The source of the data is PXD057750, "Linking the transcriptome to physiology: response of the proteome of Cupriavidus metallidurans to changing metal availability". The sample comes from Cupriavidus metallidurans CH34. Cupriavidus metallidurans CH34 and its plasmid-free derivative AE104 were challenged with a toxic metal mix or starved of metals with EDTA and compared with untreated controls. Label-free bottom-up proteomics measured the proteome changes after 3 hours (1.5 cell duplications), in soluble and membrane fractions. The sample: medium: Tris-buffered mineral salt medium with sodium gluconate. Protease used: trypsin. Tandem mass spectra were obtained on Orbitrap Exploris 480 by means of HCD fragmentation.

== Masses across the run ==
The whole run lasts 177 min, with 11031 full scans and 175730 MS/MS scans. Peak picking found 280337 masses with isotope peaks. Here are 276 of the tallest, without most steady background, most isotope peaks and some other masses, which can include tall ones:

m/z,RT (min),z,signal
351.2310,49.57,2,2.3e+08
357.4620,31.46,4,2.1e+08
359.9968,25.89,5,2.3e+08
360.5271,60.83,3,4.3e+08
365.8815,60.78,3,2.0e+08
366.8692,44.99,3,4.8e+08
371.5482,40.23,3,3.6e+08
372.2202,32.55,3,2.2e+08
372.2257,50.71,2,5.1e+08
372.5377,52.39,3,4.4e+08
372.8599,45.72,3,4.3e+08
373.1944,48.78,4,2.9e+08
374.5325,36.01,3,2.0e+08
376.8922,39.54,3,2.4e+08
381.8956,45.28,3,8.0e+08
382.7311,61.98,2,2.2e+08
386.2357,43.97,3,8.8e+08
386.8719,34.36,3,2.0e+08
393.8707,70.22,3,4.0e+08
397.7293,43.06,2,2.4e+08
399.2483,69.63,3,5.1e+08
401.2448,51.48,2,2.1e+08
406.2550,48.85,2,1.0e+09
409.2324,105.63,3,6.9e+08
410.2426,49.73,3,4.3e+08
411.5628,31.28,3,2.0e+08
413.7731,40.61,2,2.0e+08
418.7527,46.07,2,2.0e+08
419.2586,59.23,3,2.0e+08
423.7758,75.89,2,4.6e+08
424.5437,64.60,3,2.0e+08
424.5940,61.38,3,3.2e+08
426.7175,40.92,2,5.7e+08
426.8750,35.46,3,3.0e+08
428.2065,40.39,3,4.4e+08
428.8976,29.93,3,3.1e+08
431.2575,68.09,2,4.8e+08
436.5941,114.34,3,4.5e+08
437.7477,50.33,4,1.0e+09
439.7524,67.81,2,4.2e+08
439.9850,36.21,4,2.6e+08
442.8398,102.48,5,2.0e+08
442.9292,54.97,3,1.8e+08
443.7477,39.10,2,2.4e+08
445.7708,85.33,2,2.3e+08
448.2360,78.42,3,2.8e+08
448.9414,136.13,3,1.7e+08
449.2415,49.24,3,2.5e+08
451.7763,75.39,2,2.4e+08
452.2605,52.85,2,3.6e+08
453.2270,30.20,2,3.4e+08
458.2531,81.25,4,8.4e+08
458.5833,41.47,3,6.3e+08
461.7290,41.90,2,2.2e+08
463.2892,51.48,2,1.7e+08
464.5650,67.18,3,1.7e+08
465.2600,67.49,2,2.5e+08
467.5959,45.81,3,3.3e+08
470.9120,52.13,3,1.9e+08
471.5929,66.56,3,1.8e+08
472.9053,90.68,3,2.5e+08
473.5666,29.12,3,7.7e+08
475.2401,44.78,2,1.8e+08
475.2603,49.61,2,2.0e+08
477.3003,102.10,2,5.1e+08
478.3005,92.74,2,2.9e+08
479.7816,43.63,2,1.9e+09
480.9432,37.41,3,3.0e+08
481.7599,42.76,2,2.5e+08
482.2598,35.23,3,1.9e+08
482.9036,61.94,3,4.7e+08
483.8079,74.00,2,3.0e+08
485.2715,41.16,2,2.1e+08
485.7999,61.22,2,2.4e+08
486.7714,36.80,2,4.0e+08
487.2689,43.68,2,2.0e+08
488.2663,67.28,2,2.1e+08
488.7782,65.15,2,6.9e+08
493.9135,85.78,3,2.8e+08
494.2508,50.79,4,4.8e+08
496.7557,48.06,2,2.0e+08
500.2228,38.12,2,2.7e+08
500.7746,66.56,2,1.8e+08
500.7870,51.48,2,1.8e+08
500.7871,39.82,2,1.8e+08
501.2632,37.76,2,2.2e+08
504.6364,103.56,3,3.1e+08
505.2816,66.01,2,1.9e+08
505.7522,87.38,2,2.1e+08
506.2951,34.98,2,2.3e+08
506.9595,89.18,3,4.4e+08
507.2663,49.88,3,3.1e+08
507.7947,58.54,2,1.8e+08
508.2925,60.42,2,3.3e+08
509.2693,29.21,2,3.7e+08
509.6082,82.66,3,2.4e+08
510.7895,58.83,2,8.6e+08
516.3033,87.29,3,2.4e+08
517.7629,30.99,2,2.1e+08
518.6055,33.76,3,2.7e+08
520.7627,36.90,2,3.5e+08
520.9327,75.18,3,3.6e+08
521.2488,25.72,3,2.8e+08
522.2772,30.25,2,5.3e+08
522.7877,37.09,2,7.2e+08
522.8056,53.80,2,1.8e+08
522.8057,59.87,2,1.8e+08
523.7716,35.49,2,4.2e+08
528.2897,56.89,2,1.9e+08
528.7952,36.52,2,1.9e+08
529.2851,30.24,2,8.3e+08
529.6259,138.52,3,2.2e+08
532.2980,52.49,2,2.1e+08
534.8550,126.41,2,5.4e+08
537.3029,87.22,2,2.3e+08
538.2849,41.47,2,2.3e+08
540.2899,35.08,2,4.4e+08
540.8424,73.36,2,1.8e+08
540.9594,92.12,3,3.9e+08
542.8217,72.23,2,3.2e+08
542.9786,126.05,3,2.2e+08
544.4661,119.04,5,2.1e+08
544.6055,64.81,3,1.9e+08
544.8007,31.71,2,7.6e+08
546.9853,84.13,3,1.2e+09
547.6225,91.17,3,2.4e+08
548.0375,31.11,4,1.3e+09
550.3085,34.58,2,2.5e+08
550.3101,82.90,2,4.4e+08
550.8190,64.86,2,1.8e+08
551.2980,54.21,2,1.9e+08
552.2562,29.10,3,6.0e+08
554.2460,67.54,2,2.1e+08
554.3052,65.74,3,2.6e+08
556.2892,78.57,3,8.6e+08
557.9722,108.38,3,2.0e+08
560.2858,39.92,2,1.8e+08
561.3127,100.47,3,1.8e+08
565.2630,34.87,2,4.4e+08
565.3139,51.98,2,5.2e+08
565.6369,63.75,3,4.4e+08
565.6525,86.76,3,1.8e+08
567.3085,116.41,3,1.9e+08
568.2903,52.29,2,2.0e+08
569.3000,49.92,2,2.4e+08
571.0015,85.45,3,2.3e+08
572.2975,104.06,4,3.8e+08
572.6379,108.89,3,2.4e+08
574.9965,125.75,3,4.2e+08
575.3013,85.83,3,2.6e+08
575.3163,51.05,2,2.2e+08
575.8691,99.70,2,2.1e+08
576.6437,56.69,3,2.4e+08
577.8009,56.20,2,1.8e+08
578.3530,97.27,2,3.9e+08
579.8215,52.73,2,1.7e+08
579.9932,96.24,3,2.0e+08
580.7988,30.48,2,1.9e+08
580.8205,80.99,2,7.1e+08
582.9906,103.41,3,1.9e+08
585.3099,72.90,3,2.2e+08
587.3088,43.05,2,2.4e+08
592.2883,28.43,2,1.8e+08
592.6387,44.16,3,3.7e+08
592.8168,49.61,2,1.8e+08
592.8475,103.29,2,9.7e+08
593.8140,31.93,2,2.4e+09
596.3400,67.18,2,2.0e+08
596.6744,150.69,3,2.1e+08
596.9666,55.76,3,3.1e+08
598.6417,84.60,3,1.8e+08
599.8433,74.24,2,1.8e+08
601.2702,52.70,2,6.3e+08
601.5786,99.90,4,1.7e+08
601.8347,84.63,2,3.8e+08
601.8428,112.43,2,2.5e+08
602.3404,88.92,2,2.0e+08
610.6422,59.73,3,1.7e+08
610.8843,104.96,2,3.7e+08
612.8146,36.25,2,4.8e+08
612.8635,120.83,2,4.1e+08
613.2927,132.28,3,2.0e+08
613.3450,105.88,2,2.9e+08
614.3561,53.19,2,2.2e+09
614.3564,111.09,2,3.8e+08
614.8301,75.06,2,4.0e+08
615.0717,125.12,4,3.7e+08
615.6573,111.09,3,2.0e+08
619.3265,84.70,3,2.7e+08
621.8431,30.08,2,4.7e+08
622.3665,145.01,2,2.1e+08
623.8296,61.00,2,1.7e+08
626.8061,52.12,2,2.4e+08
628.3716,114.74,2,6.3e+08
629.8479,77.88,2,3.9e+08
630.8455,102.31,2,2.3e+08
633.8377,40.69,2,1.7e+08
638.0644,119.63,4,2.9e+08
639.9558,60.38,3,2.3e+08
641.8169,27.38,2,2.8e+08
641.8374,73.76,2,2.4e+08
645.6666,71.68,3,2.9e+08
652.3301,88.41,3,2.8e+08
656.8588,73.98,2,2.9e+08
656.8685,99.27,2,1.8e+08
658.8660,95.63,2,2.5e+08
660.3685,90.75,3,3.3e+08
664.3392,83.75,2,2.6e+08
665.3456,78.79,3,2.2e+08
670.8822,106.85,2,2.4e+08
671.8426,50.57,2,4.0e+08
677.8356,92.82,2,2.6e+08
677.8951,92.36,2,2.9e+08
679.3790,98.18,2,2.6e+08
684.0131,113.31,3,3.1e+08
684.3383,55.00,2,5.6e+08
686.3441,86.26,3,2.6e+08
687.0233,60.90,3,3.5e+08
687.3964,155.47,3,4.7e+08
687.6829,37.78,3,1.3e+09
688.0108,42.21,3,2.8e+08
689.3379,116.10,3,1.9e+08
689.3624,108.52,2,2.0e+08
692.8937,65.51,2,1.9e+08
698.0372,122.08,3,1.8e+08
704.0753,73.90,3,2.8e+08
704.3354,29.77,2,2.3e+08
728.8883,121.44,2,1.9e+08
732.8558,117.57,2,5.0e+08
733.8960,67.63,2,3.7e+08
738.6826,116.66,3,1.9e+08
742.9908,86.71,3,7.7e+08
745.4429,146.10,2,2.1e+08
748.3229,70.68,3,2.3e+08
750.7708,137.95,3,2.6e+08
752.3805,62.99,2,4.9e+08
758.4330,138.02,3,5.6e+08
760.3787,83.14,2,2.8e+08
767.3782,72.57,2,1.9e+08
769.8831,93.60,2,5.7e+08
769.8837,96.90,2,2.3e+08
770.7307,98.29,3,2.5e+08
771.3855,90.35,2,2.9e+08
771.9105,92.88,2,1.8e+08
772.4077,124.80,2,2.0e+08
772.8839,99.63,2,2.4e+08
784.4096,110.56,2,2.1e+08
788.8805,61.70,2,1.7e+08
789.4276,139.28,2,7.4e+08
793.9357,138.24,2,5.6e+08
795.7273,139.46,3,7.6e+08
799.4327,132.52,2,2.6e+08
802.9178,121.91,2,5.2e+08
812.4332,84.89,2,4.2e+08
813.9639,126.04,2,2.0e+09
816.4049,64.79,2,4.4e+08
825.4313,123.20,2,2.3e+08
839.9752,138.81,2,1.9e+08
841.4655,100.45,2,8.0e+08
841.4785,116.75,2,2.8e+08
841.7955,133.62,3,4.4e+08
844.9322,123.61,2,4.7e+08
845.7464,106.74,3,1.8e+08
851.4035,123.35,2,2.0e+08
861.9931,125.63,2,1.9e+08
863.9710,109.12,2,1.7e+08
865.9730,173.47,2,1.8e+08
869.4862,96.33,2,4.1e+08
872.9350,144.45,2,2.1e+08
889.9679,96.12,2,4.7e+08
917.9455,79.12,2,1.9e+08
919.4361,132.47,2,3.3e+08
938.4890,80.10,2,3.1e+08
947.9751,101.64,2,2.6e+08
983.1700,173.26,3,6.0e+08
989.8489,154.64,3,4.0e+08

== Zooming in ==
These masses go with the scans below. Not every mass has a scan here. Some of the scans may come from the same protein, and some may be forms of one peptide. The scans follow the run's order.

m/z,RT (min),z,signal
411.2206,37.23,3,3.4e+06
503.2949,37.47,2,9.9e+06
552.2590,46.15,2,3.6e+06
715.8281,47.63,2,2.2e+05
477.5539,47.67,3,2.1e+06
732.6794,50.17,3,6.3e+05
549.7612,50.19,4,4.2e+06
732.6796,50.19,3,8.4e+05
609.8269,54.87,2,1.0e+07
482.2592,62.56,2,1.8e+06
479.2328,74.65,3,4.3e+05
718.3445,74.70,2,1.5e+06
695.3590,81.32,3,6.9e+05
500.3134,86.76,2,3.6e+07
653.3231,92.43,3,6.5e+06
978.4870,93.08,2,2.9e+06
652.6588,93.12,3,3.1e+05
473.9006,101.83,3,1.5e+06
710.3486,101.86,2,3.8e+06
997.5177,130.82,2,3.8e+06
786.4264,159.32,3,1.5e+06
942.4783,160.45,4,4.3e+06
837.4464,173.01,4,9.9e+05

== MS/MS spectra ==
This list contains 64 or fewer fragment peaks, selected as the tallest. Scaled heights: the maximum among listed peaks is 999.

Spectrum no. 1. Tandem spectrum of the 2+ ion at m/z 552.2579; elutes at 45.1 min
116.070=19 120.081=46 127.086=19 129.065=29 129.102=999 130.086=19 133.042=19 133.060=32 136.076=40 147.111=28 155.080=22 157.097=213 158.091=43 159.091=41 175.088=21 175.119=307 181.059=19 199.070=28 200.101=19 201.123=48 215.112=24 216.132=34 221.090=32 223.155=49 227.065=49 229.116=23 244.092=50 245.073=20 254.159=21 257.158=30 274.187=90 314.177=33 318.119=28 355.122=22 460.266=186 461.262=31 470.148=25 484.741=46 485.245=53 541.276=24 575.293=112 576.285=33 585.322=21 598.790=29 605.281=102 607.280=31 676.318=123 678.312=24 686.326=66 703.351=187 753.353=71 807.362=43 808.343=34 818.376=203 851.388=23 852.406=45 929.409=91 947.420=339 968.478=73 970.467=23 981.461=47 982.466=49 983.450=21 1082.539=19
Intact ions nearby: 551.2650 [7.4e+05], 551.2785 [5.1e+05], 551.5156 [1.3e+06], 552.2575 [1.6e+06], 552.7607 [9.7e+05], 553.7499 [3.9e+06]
First choice: GVEDQDWVR
How sure: 0.99
Alternatives: none
Fragment assignments: y1 = 175.12, y2 = 274.19, y3 = 460.27, y4 = 575.29, y5 = 703.35, y6 = 818.38, y7 = 947.42, b2 = 157.10, y1-NH3 = 158.09, y2-NH3 = 257.16, y5-NH3 = 686.33, a2 = 129.10, int. VE-CO = 201.12, int. VE = 229.12, int. DQ = 244.09, W immonium = 159.09
Probable second peptide in the scan: SKPRPTDADIDQAMAGNVC(cam)R [z=4] - b2 = 216.13, y5 = 605.28, y6 = 676.32, y7 = 807.36, b9 = 968.48

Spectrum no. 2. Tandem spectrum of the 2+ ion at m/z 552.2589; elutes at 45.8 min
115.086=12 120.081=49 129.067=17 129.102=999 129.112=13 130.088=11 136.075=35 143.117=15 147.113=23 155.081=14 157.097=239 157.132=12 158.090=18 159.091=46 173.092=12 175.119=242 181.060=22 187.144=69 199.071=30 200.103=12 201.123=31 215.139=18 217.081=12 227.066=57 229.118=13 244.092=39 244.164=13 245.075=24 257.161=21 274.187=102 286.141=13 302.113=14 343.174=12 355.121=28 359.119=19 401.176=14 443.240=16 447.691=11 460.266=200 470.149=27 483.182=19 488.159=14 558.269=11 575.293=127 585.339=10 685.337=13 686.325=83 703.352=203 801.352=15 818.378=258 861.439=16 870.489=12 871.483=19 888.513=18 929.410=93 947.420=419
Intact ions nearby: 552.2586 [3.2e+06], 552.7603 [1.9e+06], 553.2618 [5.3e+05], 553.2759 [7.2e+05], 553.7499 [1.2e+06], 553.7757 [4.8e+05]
Same precursor as scan 1. Recurring here: scan 1's b2, y1, y2, y3, y4, y5, y6 and y7.
First choice: GVEDQDWVR
How sure: 0.99
Alternatives: none
Fragment assignments: y1 = 175.12, y2 = 274.19, y3 = 460.27, y4 = 575.29, y5 = 703.35, y6 = 818.38, y7 = 947.42, b2 = 157.10, b3 = 286.14, y1-NH3 = 158.09, y2-NH3 = 257.16, y3-NH3 = 443.24, y4-NH3 = 558.27, y5-H2O = 685.34, y5-NH3 = 686.33, y5-H2O++ = 343.17, y6-NH3 = 801.35, y6-NH3++ = 401.18, a2 = 129.10, int. VE-CO = 201.12, int. ED-CO = 217.08, int. ED-H2O = 227.07, int. VE = 229.12, int. DQ = 244.09, int. ED = 245.08, int. DW = 302.11, int. DQD = 359.12, int. EDQD = 488.16, R immonium = 129.11, W immonium = 159.09

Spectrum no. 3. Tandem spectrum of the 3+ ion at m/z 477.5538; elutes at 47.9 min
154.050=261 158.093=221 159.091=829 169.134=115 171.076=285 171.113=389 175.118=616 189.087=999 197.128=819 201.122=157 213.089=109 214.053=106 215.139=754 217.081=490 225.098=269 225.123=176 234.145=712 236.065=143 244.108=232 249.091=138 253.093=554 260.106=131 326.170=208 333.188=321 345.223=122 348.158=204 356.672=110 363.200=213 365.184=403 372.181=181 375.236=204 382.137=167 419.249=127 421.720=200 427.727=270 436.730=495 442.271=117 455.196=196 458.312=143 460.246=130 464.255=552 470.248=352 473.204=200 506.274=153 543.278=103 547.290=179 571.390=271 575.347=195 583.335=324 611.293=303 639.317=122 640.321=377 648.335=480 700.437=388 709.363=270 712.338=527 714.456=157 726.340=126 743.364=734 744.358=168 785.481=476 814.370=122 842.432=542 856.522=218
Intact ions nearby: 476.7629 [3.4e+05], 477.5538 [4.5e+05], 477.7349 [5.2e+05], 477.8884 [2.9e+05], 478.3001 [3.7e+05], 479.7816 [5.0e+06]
First choice: SEEGWVC(cam)LHGTR
How sure: 0.99
Alternatives: none
Fragment assignments: y1 = 175.12, y3 = 333.19, y4 = 470.25, y5 = 583.34, y6 = 743.36, y6++ = 372.18, y7 = 842.43, y7++ = 421.72, y9++ = 543.28, b2 = 217.08, y1-NH3 = 158.09, y6-NH3 = 726.34, a2 = 189.09, W immonium = 159.09

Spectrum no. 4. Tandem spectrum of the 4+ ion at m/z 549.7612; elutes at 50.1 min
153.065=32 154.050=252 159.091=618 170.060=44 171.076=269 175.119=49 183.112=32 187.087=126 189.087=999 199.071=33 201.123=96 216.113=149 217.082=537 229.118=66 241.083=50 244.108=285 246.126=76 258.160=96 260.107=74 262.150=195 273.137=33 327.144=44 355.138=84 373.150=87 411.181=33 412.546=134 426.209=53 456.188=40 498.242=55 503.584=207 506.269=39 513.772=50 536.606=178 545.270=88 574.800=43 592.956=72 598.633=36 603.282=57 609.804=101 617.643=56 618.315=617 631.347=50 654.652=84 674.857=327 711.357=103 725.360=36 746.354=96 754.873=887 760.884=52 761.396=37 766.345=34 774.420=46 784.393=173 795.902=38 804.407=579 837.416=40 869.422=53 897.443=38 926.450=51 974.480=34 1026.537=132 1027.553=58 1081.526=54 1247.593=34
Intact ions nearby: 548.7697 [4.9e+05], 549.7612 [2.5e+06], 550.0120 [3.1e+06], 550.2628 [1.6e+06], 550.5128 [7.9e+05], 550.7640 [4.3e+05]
Relative to scan 3, the neutral mass is about 765.38 Da heavier. The peaks in common include that scan's b2. Shifted by that mass, divided by the ion's charge: that scan's y6++ to 754.87 (y14++ here), y7++ to 804.41 (y15++ here).
First choice: SEEGWVC(cam)LHGTRPAAPADRS
How sure: 0.99
Alternatives: none
Fragment assignments: y2 = 262.15, y5 = 545.27, y5++ = 273.14, y8 = 784.39, y12++ = 618.32, y12+++ = 412.55, y13++ = 674.86, y14++ = 754.87, y14+++ = 503.58, y15++ = 804.41, y15+++ = 536.61, y16++ = 897.44, y16+++ = 598.63, y17+++ = 617.64, b2 = 217.08, y12-NH3++ = 609.80, b2-H2O = 199.07, a2 = 189.09, int. GW-CO = 216.11, int. GW = 244.11, int. VC(cam) = 260.11, int. EGW-H2O = 355.14, int. EGW = 373.15, int. C(cam)LH = 411.18, W immonium = 159.09

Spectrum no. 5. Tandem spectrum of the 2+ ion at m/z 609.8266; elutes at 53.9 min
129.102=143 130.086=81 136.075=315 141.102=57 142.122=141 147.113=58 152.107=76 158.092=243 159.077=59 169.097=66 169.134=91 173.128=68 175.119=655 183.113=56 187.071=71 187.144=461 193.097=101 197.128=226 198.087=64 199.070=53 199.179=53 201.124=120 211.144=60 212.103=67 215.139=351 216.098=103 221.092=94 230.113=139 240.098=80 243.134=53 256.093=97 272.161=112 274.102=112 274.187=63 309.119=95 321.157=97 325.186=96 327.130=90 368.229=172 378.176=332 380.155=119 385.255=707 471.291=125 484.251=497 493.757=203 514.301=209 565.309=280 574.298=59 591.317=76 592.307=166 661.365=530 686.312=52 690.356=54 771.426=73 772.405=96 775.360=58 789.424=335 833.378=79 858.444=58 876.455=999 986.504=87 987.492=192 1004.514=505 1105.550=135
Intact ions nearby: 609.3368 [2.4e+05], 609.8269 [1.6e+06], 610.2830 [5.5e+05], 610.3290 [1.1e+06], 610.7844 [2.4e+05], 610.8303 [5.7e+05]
First choice: LTQSQFEPIR
How sure: 0.99
Alternatives: none
Fragment assignments: y1 = 175.12, y3 = 385.26, y4 = 514.30, y5 = 661.37, y6 = 789.42, y7 = 876.46, y8 = 1004.51, b2 = 215.14, y1-NH3 = 158.09, y3-NH3 = 368.23, y6-NH3 = 772.41, y7-H2O = 858.44, y8-H2O = 986.50, y8-NH3 = 987.49, y8-H2O++ = 493.76, b2-H2O = 197.13, b3-H2O = 325.19, a2 = 187.14, int. QS-H2O = 198.09, int. PI = 211.14, int. TQ-H2O = 212.10, int. QS = 216.10, int. TQ = 230.11
Probable second peptide in the scan: ADSLFSDPPDR [z=2] - b2 = 187.07, b3 = 274.10, y4 = 484.25, y6 = 686.31, y7 = 833.38

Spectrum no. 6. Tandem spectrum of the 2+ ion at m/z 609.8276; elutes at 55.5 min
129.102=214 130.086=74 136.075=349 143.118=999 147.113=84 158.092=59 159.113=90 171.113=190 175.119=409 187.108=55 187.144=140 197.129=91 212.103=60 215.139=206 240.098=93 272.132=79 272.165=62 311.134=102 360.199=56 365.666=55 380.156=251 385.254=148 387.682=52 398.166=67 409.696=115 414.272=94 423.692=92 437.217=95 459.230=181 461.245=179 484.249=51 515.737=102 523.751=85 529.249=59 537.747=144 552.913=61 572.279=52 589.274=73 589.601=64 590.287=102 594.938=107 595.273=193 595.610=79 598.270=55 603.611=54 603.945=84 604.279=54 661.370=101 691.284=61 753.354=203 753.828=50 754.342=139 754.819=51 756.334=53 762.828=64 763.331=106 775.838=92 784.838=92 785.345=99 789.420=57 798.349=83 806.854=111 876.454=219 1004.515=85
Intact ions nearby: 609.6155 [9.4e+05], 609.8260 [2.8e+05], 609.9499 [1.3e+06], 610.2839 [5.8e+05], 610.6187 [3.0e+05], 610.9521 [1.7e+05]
Same precursor as scan 5, but 2 min later. The peaks in common include that scan's b2, y1, y3, y5, y6, y7 and y8.
First choice: LTQSQFEPIR
How sure: 0.99
Alternatives: none
Fragment assignments: y1 = 175.12, y3 = 385.25, y5 = 661.37, y6 = 789.42, y7 = 876.45, y8 = 1004.52, b2 = 215.14, y1-NH3 = 158.09, b2-H2O = 197.13, a2 = 187.14

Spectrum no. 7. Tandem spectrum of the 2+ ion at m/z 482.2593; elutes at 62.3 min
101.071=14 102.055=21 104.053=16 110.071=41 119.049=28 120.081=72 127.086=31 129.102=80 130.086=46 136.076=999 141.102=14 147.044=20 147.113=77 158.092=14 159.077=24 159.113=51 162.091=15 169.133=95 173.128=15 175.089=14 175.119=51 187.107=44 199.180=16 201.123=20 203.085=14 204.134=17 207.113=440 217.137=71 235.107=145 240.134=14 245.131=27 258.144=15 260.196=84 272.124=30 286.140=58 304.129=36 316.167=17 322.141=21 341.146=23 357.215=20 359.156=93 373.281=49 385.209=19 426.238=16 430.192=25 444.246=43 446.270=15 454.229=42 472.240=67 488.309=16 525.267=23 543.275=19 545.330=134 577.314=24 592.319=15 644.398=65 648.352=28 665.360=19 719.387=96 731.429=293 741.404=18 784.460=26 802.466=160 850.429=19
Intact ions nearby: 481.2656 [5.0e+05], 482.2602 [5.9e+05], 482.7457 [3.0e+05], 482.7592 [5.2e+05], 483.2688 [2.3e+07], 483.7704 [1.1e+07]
First choice: LMAAMLSAR
How sure: 0.90
Alternatives: none
Fragment assignments: y1 = 175.12, y4 = 446.27, y5 = 577.31, y6 = 648.35, y7 = 719.39, y8 = 850.43, b2 = 245.13, b3 = 316.17, y1-NH3 = 158.09, a2 = 217.14, M immonium = 104.05

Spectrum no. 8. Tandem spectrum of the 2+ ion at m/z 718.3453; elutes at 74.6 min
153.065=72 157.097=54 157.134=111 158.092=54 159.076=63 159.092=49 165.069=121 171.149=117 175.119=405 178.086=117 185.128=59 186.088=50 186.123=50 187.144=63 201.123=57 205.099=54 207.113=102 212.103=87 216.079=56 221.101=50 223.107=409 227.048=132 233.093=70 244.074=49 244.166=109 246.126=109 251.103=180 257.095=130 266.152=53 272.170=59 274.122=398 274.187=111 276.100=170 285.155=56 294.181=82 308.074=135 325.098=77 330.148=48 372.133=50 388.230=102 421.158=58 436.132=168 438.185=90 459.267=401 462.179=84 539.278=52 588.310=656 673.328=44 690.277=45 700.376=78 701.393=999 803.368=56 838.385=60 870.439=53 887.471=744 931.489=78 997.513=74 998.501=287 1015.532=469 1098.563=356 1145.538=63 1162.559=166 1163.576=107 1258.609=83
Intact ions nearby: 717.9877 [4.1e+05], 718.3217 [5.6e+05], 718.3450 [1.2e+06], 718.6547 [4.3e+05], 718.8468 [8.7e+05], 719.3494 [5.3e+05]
First choice: LC(cam)M(ox)QWLEANVR
How sure: 0.99
Alternatives: none
Fragment assignments: y1 = 175.12, y2 = 274.19, y3 = 388.23, y4 = 459.27, y5 = 588.31, y6 = 701.39, y7 = 887.47, y8 = 1015.53, y9 = 1162.56, b2 = 274.12, b3 = 421.16, y1-NH3 = 158.09, y7-NH3 = 870.44, y8-H2O = 997.51, y8-NH3 = 998.50, y9-CH4SO = 1098.56, y9-NH3 = 1145.54, a2 = 246.13, int. AN = 186.09, int. M(ox)Q = 276.10, int. ANV = 285.16, int. C(cam)M(ox) = 308.07, int. C(cam)M(ox)Q = 436.13, int. M(ox)QW = 462.18, W immonium = 159.09

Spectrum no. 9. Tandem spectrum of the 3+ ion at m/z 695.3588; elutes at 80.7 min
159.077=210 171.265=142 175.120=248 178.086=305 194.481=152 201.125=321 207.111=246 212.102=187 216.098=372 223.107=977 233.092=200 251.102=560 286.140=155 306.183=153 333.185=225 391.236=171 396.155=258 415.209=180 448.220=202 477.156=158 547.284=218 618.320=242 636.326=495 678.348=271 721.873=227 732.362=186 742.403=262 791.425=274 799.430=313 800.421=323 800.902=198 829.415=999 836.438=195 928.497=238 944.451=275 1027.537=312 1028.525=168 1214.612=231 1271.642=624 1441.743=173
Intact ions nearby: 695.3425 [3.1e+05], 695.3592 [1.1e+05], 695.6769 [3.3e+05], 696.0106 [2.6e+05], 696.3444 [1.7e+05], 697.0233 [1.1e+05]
First choice: KLGAGDTVGIDIDPNAVDASR
How sure: 0.99
Alternatives: none
Fragment assignments: y1 = 175.12, y3 = 333.19, y4 = 448.22, y5 = 547.28, y6 = 618.32, y7 = 732.36, y8 = 829.42, y8++ = 415.21, y9 = 944.45, y14 = 1441.74, b8 = 742.40, b9 = 799.43, b11 = 1027.54, y4-NH3++ = 216.10, int. GID = 286.14
Probable second peptide in the scan: YSYASAGIGGTQHLSAEMLK [z=3] - b2 = 251.10, y3 = 391.24, y6 = 678.35, y8 = 928.50, y11 = 1214.61, y12 = 1271.64

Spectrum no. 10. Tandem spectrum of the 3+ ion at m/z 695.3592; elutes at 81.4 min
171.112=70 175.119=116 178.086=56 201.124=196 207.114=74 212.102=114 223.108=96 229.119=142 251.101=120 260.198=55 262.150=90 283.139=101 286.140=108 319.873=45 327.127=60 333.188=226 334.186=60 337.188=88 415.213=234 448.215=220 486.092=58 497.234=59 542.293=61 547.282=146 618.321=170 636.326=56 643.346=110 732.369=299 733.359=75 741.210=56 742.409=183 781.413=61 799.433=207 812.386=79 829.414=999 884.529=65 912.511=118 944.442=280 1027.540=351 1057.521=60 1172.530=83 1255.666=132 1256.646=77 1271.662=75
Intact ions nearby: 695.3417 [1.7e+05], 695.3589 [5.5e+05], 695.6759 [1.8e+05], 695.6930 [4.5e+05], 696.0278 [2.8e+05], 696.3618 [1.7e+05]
The same precursor as scan 9. The peaks in common include that scan's y3, y4, y5, y6, y7, y8, y8++ and y9.
First choice: KLGAGDTVGIDIDPNAVDASR
How sure: 0.99
Alternatives: none
Fragment assignments: y1 = 175.12, y2 = 262.15, y3 = 333.19, y4 = 448.22, y5 = 547.28, y6 = 618.32, y7 = 732.37, y8 = 829.41, y8++ = 415.21, y9 = 944.44, y10 = 1057.52, b6 = 542.29, b7 = 643.35, b8 = 742.41, b9 = 799.43, b10 = 912.51, b11 = 1027.54, b13 = 1255.67, y8-NH3 = 812.39, b9-H2O = 781.41, int. LG = 171.11, int. TV = 201.12, int. PN = 212.10, int. ID = 229.12, int. PNA = 283.14, int. GID = 286.14, int. DPN = 327.13, int. PNAVD = 497.23

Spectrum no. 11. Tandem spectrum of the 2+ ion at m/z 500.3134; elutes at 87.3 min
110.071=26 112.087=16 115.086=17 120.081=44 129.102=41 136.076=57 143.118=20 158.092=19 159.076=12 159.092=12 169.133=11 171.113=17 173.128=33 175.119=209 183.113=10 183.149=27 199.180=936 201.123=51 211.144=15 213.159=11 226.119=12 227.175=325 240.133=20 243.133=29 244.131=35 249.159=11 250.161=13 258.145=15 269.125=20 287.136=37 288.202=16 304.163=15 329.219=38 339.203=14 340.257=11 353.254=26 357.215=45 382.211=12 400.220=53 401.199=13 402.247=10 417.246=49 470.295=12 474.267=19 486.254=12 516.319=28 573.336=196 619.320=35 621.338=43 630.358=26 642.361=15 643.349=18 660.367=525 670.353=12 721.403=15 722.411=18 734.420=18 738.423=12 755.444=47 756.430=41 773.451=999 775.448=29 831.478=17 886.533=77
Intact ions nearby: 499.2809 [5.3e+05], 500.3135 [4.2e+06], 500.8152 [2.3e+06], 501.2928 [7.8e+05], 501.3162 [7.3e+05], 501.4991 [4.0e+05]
First choice: LILSGVLER
How sure: 0.99
Alternatives: none
Fragment assignments: y1 = 175.12, y2 = 304.16, y3 = 417.25, y4 = 516.32, y5 = 573.34, y6 = 660.37, y7 = 773.45, y8 = 886.53, b2 = 227.18, b3 = 340.26, y1-NH3 = 158.09, y2-NH3 = 287.14, y3-NH3 = 400.22, y6-H2O = 642.36, y7-H2O = 755.44, y7-NH3 = 756.43, a2 = 199.18, int. LS-CO = 173.13, int. LS-H2O = 183.11, int. LS = 201.12, int. VL = 213.16, int. SGV-H2O = 226.12, int. LSG-H2O = 240.13, int. LE = 243.13, int. SGV = 244.13, int. LSG = 258.15, int. LSGV = 357.22, R-NH3 immonium = 112.09

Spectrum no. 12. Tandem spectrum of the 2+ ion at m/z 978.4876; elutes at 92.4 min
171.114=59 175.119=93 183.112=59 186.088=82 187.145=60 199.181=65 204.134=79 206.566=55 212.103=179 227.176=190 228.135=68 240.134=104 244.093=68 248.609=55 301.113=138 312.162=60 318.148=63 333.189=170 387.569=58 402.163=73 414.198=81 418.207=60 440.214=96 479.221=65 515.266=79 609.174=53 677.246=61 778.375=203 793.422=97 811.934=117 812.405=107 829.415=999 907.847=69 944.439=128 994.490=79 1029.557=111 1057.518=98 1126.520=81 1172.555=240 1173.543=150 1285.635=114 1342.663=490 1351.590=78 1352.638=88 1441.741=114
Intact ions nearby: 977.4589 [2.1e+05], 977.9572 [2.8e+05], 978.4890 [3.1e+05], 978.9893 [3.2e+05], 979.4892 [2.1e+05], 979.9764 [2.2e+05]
Compared with scan 9, the neutral mass is about 128.09 Da lighter. Recurring here: that scan's y1, y3, y8, y9 and y14.
First choice: LGAGDTVGIDIDPNAVDASR
How sure: 0.99
Alternatives: none
Fragment assignments: y1 = 175.12, y3 = 333.19, y8 = 829.42, y9 = 944.44, y10 = 1057.52, y11 = 1172.56, y12 = 1285.64, y13 = 1342.66, y14 = 1441.74, b2 = 171.11, b5 = 414.20, int. NA = 186.09, int. PN = 212.10, int. AGD = 244.09, int. GAGD = 301.11, int. IDPN = 440.21

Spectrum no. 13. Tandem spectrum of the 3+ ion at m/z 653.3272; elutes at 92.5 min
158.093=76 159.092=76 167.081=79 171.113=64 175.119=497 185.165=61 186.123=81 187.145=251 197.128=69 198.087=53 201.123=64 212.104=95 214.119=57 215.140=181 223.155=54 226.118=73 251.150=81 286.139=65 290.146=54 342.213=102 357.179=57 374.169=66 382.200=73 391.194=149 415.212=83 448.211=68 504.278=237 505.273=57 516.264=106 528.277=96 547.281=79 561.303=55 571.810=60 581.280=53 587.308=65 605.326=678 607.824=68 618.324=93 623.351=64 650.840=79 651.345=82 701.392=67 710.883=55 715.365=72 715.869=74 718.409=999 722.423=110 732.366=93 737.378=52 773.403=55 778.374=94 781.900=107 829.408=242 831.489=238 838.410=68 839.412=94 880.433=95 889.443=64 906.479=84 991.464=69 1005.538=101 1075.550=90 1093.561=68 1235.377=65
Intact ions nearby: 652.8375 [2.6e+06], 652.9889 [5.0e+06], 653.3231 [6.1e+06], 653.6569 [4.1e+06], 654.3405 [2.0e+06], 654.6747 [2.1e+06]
First choice: LGAGDTVGIDIDPNAVDASR picked at isotope +2
How sure: 0.90
Alternatives: none
Fragment assignments: y1 = 175.12, y4 = 448.21, y5 = 547.28, y6 = 618.32, y7 = 732.37, y8 = 829.41, y8++ = 415.21, b2 = 171.11, y1-NH3 = 158.09

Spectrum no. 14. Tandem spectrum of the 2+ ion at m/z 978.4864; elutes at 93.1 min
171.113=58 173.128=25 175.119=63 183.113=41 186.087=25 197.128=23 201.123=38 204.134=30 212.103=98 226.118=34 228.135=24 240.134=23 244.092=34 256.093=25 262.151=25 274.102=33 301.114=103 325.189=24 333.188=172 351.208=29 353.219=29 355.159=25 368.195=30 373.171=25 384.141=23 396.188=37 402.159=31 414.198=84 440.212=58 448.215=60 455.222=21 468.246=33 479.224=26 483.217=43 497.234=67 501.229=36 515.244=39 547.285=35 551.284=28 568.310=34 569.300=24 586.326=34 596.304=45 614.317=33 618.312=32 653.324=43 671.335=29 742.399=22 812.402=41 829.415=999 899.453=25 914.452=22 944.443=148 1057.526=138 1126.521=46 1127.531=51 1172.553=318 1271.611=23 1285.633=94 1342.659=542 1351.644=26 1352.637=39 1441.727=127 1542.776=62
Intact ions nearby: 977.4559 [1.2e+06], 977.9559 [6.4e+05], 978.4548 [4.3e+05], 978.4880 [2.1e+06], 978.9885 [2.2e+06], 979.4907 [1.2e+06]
Same precursor as scan 12. Shared peaks include that scan's y3, y8, y9, y10, y11, y12, y13 and y14.
First choice: LGAGDTVGIDIDPNAVDASR
How sure: 0.99
Alternatives: none
Fragment assignments: y1 = 175.12, y2 = 262.15, y3 = 333.19, y4 = 448.22, y5 = 547.29, y8 = 829.42, y9 = 944.44, y10 = 1057.53, y11 = 1172.55, y12 = 1285.63, y13 = 1342.66, y14 = 1441.73, y15 = 1542.78, b2 = 171.11, b5 = 414.20, b6 = 515.24, b7 = 614.32, b8 = 671.34, b10 = 899.45, b5-H2O = 396.19, b6-H2O = 497.23, b7-H2O = 596.30, b8-H2O = 653.32, int. TV-CO = 173.13, int. TV-H2O = 183.11, int. NA = 186.09, int. TV = 201.12, int. PN = 212.10, int. AGD = 244.09, int. GDT-H2O = 256.09, int. GDT = 274.10, int. GAGD = 301.11, int. GDTV = 373.17, int. IDPN = 440.21

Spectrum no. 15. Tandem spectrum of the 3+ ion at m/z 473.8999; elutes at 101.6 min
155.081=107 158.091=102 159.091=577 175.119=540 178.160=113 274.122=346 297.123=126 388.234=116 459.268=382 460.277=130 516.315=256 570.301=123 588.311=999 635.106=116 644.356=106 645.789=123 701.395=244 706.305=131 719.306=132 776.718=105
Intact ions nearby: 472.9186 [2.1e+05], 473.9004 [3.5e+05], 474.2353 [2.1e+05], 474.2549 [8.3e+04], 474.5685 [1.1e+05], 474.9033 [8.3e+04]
Relative to scan 8, this peptide measures about 16.00 Da lighter. Recurring here: that scan's b2, y1, y3, y4, y5 and y6.
First choice: LC(cam)MQWLEANVR
How sure: 0.99
Alternatives: none
Fragment assignments: y1 = 175.12, y3 = 388.23, y4 = 459.27, y5 = 588.31, y6 = 701.40, b2 = 274.12, b5 = 719.31, y1-NH3 = 158.09, y5-H2O = 570.30, W immonium = 159.09

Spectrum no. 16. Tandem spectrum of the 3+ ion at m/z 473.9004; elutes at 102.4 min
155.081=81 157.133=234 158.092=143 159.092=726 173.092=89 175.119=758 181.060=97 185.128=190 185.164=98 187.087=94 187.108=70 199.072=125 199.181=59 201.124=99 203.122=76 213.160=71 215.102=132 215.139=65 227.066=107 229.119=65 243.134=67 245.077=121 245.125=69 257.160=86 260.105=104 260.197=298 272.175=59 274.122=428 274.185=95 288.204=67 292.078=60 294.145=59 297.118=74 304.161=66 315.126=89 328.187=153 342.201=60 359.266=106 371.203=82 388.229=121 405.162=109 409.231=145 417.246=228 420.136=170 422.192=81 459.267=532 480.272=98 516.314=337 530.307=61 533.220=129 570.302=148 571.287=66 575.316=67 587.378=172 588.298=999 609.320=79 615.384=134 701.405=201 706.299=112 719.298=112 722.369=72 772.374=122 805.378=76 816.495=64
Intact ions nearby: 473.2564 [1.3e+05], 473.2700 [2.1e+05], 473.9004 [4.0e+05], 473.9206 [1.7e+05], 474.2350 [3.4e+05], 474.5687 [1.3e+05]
Same precursor as scan 15. The peaks in common include that scan's b2, b5, y1, y3 and y4.
First choice: LC(cam)MQWLEANVR
How sure: 0.99
Alternatives: none
Fragment assignments: y1 = 175.12, y2 = 274.19, y3 = 388.23, y4 = 459.27, b2 = 274.12, b3 = 405.16, b4 = 533.22, b5 = 719.30, y1-NH3 = 158.09, y2-NH3 = 257.16, y3-NH3 = 371.20, y5-H2O = 570.30, y5-NH3 = 571.29, int. LE-CO = 215.14, int. LE = 243.13, int. MQ = 260.11, int. C(cam)M = 292.08, int. C(cam)MQ = 420.14, W immonium = 159.09

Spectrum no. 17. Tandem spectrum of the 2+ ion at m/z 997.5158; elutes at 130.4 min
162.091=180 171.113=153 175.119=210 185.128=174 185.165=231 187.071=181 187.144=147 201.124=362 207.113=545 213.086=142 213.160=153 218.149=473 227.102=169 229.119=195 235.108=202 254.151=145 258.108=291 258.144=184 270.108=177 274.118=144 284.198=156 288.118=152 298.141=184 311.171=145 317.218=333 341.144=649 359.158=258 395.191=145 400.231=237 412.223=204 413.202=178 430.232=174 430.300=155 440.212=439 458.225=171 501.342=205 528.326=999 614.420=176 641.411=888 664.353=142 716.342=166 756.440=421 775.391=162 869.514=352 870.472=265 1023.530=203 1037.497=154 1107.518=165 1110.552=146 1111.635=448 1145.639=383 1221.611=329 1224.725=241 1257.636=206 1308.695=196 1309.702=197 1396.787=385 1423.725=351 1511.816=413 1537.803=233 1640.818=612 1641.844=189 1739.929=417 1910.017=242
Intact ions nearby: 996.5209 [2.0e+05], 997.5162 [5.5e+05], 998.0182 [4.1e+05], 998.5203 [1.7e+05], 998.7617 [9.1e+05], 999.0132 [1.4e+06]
First choice: AGETVLDYGC(cam)GSGILAIVAK
How sure: 0.99
Alternatives: none
Fragment assignments: y2 = 218.15, y3 = 317.22, y4 = 430.30, y5 = 501.34, y6 = 614.42, y12 = 1145.64, y13 = 1308.70, y14 = 1423.73, b3 = 258.11, b4 = 359.16, b5 = 458.23, y2-NH3 = 201.12, b4-H2O = 341.14, b5-H2O = 440.21, a5 = 430.23, int. SGI = 258.14, int. GET-H2O = 270.11, int. GIL = 284.20, int. GET = 288.12, y13 isotope = 1309.70

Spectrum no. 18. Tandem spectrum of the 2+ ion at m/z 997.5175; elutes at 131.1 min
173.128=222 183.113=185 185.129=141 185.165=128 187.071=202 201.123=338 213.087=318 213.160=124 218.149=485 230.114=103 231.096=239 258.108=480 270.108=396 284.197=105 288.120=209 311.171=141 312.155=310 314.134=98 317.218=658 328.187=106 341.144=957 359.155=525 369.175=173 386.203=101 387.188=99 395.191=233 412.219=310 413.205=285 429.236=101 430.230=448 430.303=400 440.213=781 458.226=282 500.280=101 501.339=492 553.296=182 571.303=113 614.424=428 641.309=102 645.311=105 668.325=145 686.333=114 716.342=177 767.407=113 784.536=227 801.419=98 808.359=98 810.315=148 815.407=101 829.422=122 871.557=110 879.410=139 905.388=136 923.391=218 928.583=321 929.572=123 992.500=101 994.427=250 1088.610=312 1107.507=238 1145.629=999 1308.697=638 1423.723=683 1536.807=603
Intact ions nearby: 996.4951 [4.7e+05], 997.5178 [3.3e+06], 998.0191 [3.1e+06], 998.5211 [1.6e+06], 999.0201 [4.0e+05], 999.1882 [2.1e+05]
The same precursor as scan 17. Recurring here: that scan's y2, y3, y4, y5, y6, y12, y13 and y14.
First choice: AGETVLDYGC(cam)GSGILAIVAK
How sure: 0.99
Alternatives: none
Fragment assignments: y2 = 218.15, y3 = 317.22, y4 = 430.30, y5 = 501.34, y6 = 614.42, y8 = 784.54, y9 = 871.56, y10 = 928.58, y11 = 1088.61, y12 = 1145.63, y13 = 1308.70, y14 = 1423.72, y15 = 1536.81, b3 = 258.11, b4 = 359.16, b5 = 458.23, b6 = 571.30, b7 = 686.33, y2-NH3 = 201.12, b4-H2O = 341.14, b5-H2O = 440.21, b6-H2O = 553.30, b7-H2O = 668.33, a3 = 230.11, a5 = 430.23, int. LA = 185.13, int. VL-CO = 185.17, int. GE = 187.07, int. ET-H2O = 213.09, int. VL = 213.16, int. ET = 231.10, int. GET-H2O = 270.11, int. GIL = 284.20, int. GET = 288.12, int. VLD = 328.19, int. GETV = 387.19, int. TVLD = 429.24

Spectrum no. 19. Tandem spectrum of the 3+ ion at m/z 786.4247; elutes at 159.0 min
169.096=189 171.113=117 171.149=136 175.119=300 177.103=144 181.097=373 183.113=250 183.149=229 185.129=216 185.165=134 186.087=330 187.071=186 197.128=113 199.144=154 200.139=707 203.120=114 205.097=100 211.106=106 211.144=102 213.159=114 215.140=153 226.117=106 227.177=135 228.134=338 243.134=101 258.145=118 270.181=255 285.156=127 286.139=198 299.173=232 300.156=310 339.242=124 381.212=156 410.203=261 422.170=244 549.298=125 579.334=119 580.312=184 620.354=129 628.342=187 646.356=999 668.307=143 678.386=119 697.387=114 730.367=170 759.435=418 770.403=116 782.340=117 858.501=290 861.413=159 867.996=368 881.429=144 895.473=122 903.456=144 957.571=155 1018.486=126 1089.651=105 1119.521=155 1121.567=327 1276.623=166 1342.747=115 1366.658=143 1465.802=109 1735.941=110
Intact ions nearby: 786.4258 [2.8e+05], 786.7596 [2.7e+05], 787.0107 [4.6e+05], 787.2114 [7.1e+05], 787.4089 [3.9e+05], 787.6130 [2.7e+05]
First choice: VVALFDEETDPALVVTAAANALK
How sure: 0.90
Alternatives: none
Fragment assignments: y8 = 759.44, y9 = 858.50, y10 = 957.57, b2 = 199.14, b3 = 270.18, b10 = 1119.52, a2 = 171.15

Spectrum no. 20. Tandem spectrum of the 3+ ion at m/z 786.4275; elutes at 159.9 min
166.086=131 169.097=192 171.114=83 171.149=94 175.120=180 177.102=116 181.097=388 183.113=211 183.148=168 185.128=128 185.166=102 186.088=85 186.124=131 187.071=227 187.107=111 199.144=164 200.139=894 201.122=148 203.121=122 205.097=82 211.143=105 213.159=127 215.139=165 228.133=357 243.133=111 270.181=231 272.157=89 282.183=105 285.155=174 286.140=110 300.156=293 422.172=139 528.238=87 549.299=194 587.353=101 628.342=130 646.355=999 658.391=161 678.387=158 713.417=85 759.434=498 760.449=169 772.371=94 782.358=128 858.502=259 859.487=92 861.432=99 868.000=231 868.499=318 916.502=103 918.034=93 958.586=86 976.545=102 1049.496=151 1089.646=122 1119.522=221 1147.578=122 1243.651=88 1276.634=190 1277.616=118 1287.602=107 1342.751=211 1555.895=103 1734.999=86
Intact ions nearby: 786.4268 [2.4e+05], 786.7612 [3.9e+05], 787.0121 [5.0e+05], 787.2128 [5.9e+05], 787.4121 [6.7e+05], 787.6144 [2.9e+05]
Same precursor as scan 19. The peaks in common include that scan's b2, b3, b10, y8 and y9.
First choice: VVALFDEETDPALVVTAAANALK
How sure: 0.90
Alternatives: none
Fragment assignments: y6 = 587.35, y7 = 658.39, y8 = 759.43, y9 = 858.50, b2 = 199.14, b3 = 270.18, b10 = 1119.52, b12 = 1287.60, a2 = 171.15

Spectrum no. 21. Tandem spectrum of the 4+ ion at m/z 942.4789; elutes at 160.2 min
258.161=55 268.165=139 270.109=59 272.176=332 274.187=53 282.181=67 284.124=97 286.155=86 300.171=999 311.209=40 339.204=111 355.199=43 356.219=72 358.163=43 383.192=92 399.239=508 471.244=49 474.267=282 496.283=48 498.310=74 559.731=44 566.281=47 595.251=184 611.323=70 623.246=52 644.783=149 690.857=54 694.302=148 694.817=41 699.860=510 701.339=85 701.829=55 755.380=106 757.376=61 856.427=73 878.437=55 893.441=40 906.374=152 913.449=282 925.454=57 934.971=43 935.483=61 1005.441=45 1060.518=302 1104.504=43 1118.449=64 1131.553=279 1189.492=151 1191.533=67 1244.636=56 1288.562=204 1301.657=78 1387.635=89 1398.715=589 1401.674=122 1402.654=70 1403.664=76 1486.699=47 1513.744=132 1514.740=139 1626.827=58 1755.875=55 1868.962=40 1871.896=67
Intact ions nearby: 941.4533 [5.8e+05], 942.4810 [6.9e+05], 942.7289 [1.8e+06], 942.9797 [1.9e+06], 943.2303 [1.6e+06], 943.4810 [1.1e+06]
First choice: IWVVPSWHDAPDPDAVILELDPGLAFGTGSHPTTR
How sure: 0.99
Alternatives: none
Fragment assignments: y4 = 474.27, y5 = 611.32, y7 = 755.38, y8 = 856.43, y9 = 913.45, y10 = 1060.52, y11 = 1131.55, y11++ = 566.28, y12 = 1244.64, y13 = 1301.66, y14 = 1398.72, y14++ = 699.86, y15 = 1513.74, y15++ = 757.38, y16 = 1626.83, y17 = 1755.88, y17++ = 878.44, y18 = 1868.96, y18++ = 934.97, b2 = 300.17, b3 = 399.24, b4 = 498.31, b12 = 1403.66, b16++ = 893.44, y14-H2O++ = 690.86, a2 = 272.18, int. WV-CO = 258.16, int. PGL = 268.17, int. DPG = 270.11, int. DAP = 284.12, int. WV = 286.16, int. PGLA = 339.20, int. ILE = 356.22, int. ELD = 358.16, int. PDAV = 383.19, int. LELD = 471.24, y15 isotope = 1514.74

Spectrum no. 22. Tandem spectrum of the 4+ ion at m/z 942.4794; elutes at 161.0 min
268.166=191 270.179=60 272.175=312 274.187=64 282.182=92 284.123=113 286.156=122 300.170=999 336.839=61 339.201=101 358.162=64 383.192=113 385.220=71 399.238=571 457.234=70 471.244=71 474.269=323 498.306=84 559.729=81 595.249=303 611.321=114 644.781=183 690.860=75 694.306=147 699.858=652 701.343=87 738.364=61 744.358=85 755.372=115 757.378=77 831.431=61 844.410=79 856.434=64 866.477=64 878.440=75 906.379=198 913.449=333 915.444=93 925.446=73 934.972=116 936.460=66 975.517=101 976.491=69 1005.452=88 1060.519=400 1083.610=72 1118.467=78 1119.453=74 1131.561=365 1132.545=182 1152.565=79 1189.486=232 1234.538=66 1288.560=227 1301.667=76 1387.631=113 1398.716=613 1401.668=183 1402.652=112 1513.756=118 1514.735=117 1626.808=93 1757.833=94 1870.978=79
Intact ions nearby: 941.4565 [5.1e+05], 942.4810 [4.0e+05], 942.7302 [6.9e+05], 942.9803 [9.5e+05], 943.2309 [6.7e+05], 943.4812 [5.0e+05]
The same precursor as scan 21. Recurring here: scan 21's y13, y14, y14++, y15, y15++, y16, y17++ and y18++.
First choice: IWVVPSWHDAPDPDAVILELDPGLAFGTGSHPTTR
How sure: 0.90
Alternatives: none
Fragment assignments: y4 = 474.27, y5 = 611.32, y7 = 755.37, y8 = 856.43, y9 = 913.45, y9++ = 457.23, y10 = 1060.52, y11 = 1131.56, y13 = 1301.67, y14 = 1398.72, y14++ = 699.86, y15 = 1513.76, y15++ = 757.38, y16 = 1626.81, y17++ = 878.44, y18++ = 934.97, b2 = 300.17, b3 = 399.24, b4 = 498.31, y7-NH3 = 738.36, y14-H2O++ = 690.86, a2 = 272.18, int. PGL = 268.17, int. DAP = 284.12, int. WV = 286.16, int. PGLA = 339.20, int. ELD = 358.16, int. PDAV = 383.19, int. LELD = 471.24

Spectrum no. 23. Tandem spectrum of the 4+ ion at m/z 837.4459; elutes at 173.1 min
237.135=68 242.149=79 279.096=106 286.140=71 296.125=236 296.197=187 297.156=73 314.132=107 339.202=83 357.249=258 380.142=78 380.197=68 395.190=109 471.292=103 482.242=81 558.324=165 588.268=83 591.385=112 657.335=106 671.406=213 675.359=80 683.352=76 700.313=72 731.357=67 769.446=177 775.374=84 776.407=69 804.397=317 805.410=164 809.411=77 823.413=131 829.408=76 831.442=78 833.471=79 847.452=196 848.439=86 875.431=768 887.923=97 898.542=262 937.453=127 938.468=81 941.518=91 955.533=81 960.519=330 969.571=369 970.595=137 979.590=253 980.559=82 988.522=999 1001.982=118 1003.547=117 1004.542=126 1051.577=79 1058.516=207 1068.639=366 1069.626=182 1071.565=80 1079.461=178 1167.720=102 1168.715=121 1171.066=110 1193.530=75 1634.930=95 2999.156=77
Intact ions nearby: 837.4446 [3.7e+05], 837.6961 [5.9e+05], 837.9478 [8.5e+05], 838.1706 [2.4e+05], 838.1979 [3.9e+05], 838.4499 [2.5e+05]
First choice: NRVEASFALPESVSEATYDLVVANILSNPLK
How sure: 0.90
Alternatives: none
Fragment assignments: y3 = 357.25, y4 = 471.29, y5 = 558.32, y6 = 671.41, y8 = 898.54, y9 = 969.57, y10 = 1068.64, y11 = 1167.72, b6 = 657.34, b7 = 804.40, b8 = 875.43, b9 = 988.52, a7 = 776.41, a9 = 960.52, int. YD = 279.10, int. PES-H2O = 296.13, int. PES = 314.13, int. TYD = 380.14, y11 isotope = 1168.72

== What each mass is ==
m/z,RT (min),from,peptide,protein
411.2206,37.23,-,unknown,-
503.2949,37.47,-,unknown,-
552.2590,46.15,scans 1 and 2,GVEDQDWVR,prmA
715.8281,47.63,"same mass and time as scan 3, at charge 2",SEEGWVC(cam)LHGTR,prmA
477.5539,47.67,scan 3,SEEGWVC(cam)LHGTR,prmA
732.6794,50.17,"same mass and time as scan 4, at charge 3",SEEGWVC(cam)LHGTRPAAPADRS,prmA
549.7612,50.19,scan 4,SEEGWVC(cam)LHGTRPAAPADRS,prmA
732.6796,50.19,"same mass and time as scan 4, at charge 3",SEEGWVC(cam)LHGTRPAAPADRS,prmA
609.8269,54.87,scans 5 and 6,LTQSQFEPIR,prmA
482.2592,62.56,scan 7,LMAAMLSAR,prmA
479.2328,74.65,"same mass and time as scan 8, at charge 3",LC(cam)M(ox)QWLEANVR,prmA
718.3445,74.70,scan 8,LC(cam)M(ox)QWLEANVR,prmA
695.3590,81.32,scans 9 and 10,KLGAGDTVGIDIDPNAVDASR,prmA
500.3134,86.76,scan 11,LILSGVLER,prmA
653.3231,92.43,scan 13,LGAGDTVGIDIDPNAVDASR picked at isotope +2,prmA
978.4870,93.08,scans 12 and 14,LGAGDTVGIDIDPNAVDASR,prmA
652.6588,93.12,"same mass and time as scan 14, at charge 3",LGAGDTVGIDIDPNAVDASR,prmA
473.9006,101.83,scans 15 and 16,LC(cam)MQWLEANVR,prmA
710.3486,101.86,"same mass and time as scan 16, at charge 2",LC(cam)MQWLEANVR,prmA
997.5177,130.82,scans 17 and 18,AGETVLDYGC(cam)GSGILAIVAK,prmA
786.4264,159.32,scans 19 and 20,VVALFDEETDPALVVTAAANALK,prmA
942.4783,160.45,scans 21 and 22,IWVVPSWHDAPDPDAVILELDPGLAFGTGSHPTTR,prmA
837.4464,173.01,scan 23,NRVEASFALPESVSEATYDLVVANILSNPLK,prmA

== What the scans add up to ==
- Scans 1, 2, 3, 4, 5, 6, 7, 8, 9, 10, 11, 12, 13, 14, 15, 16, 17, 18, 19, 20, 21, 22 and 23: 13 peptides of Ribosomal protein L11 methyltransferase (prmA, Q1LIT8). These scans cover residues 63-85, 96-114, 119-205, 211-250, 257-265 and 285-304 of its 304 residues.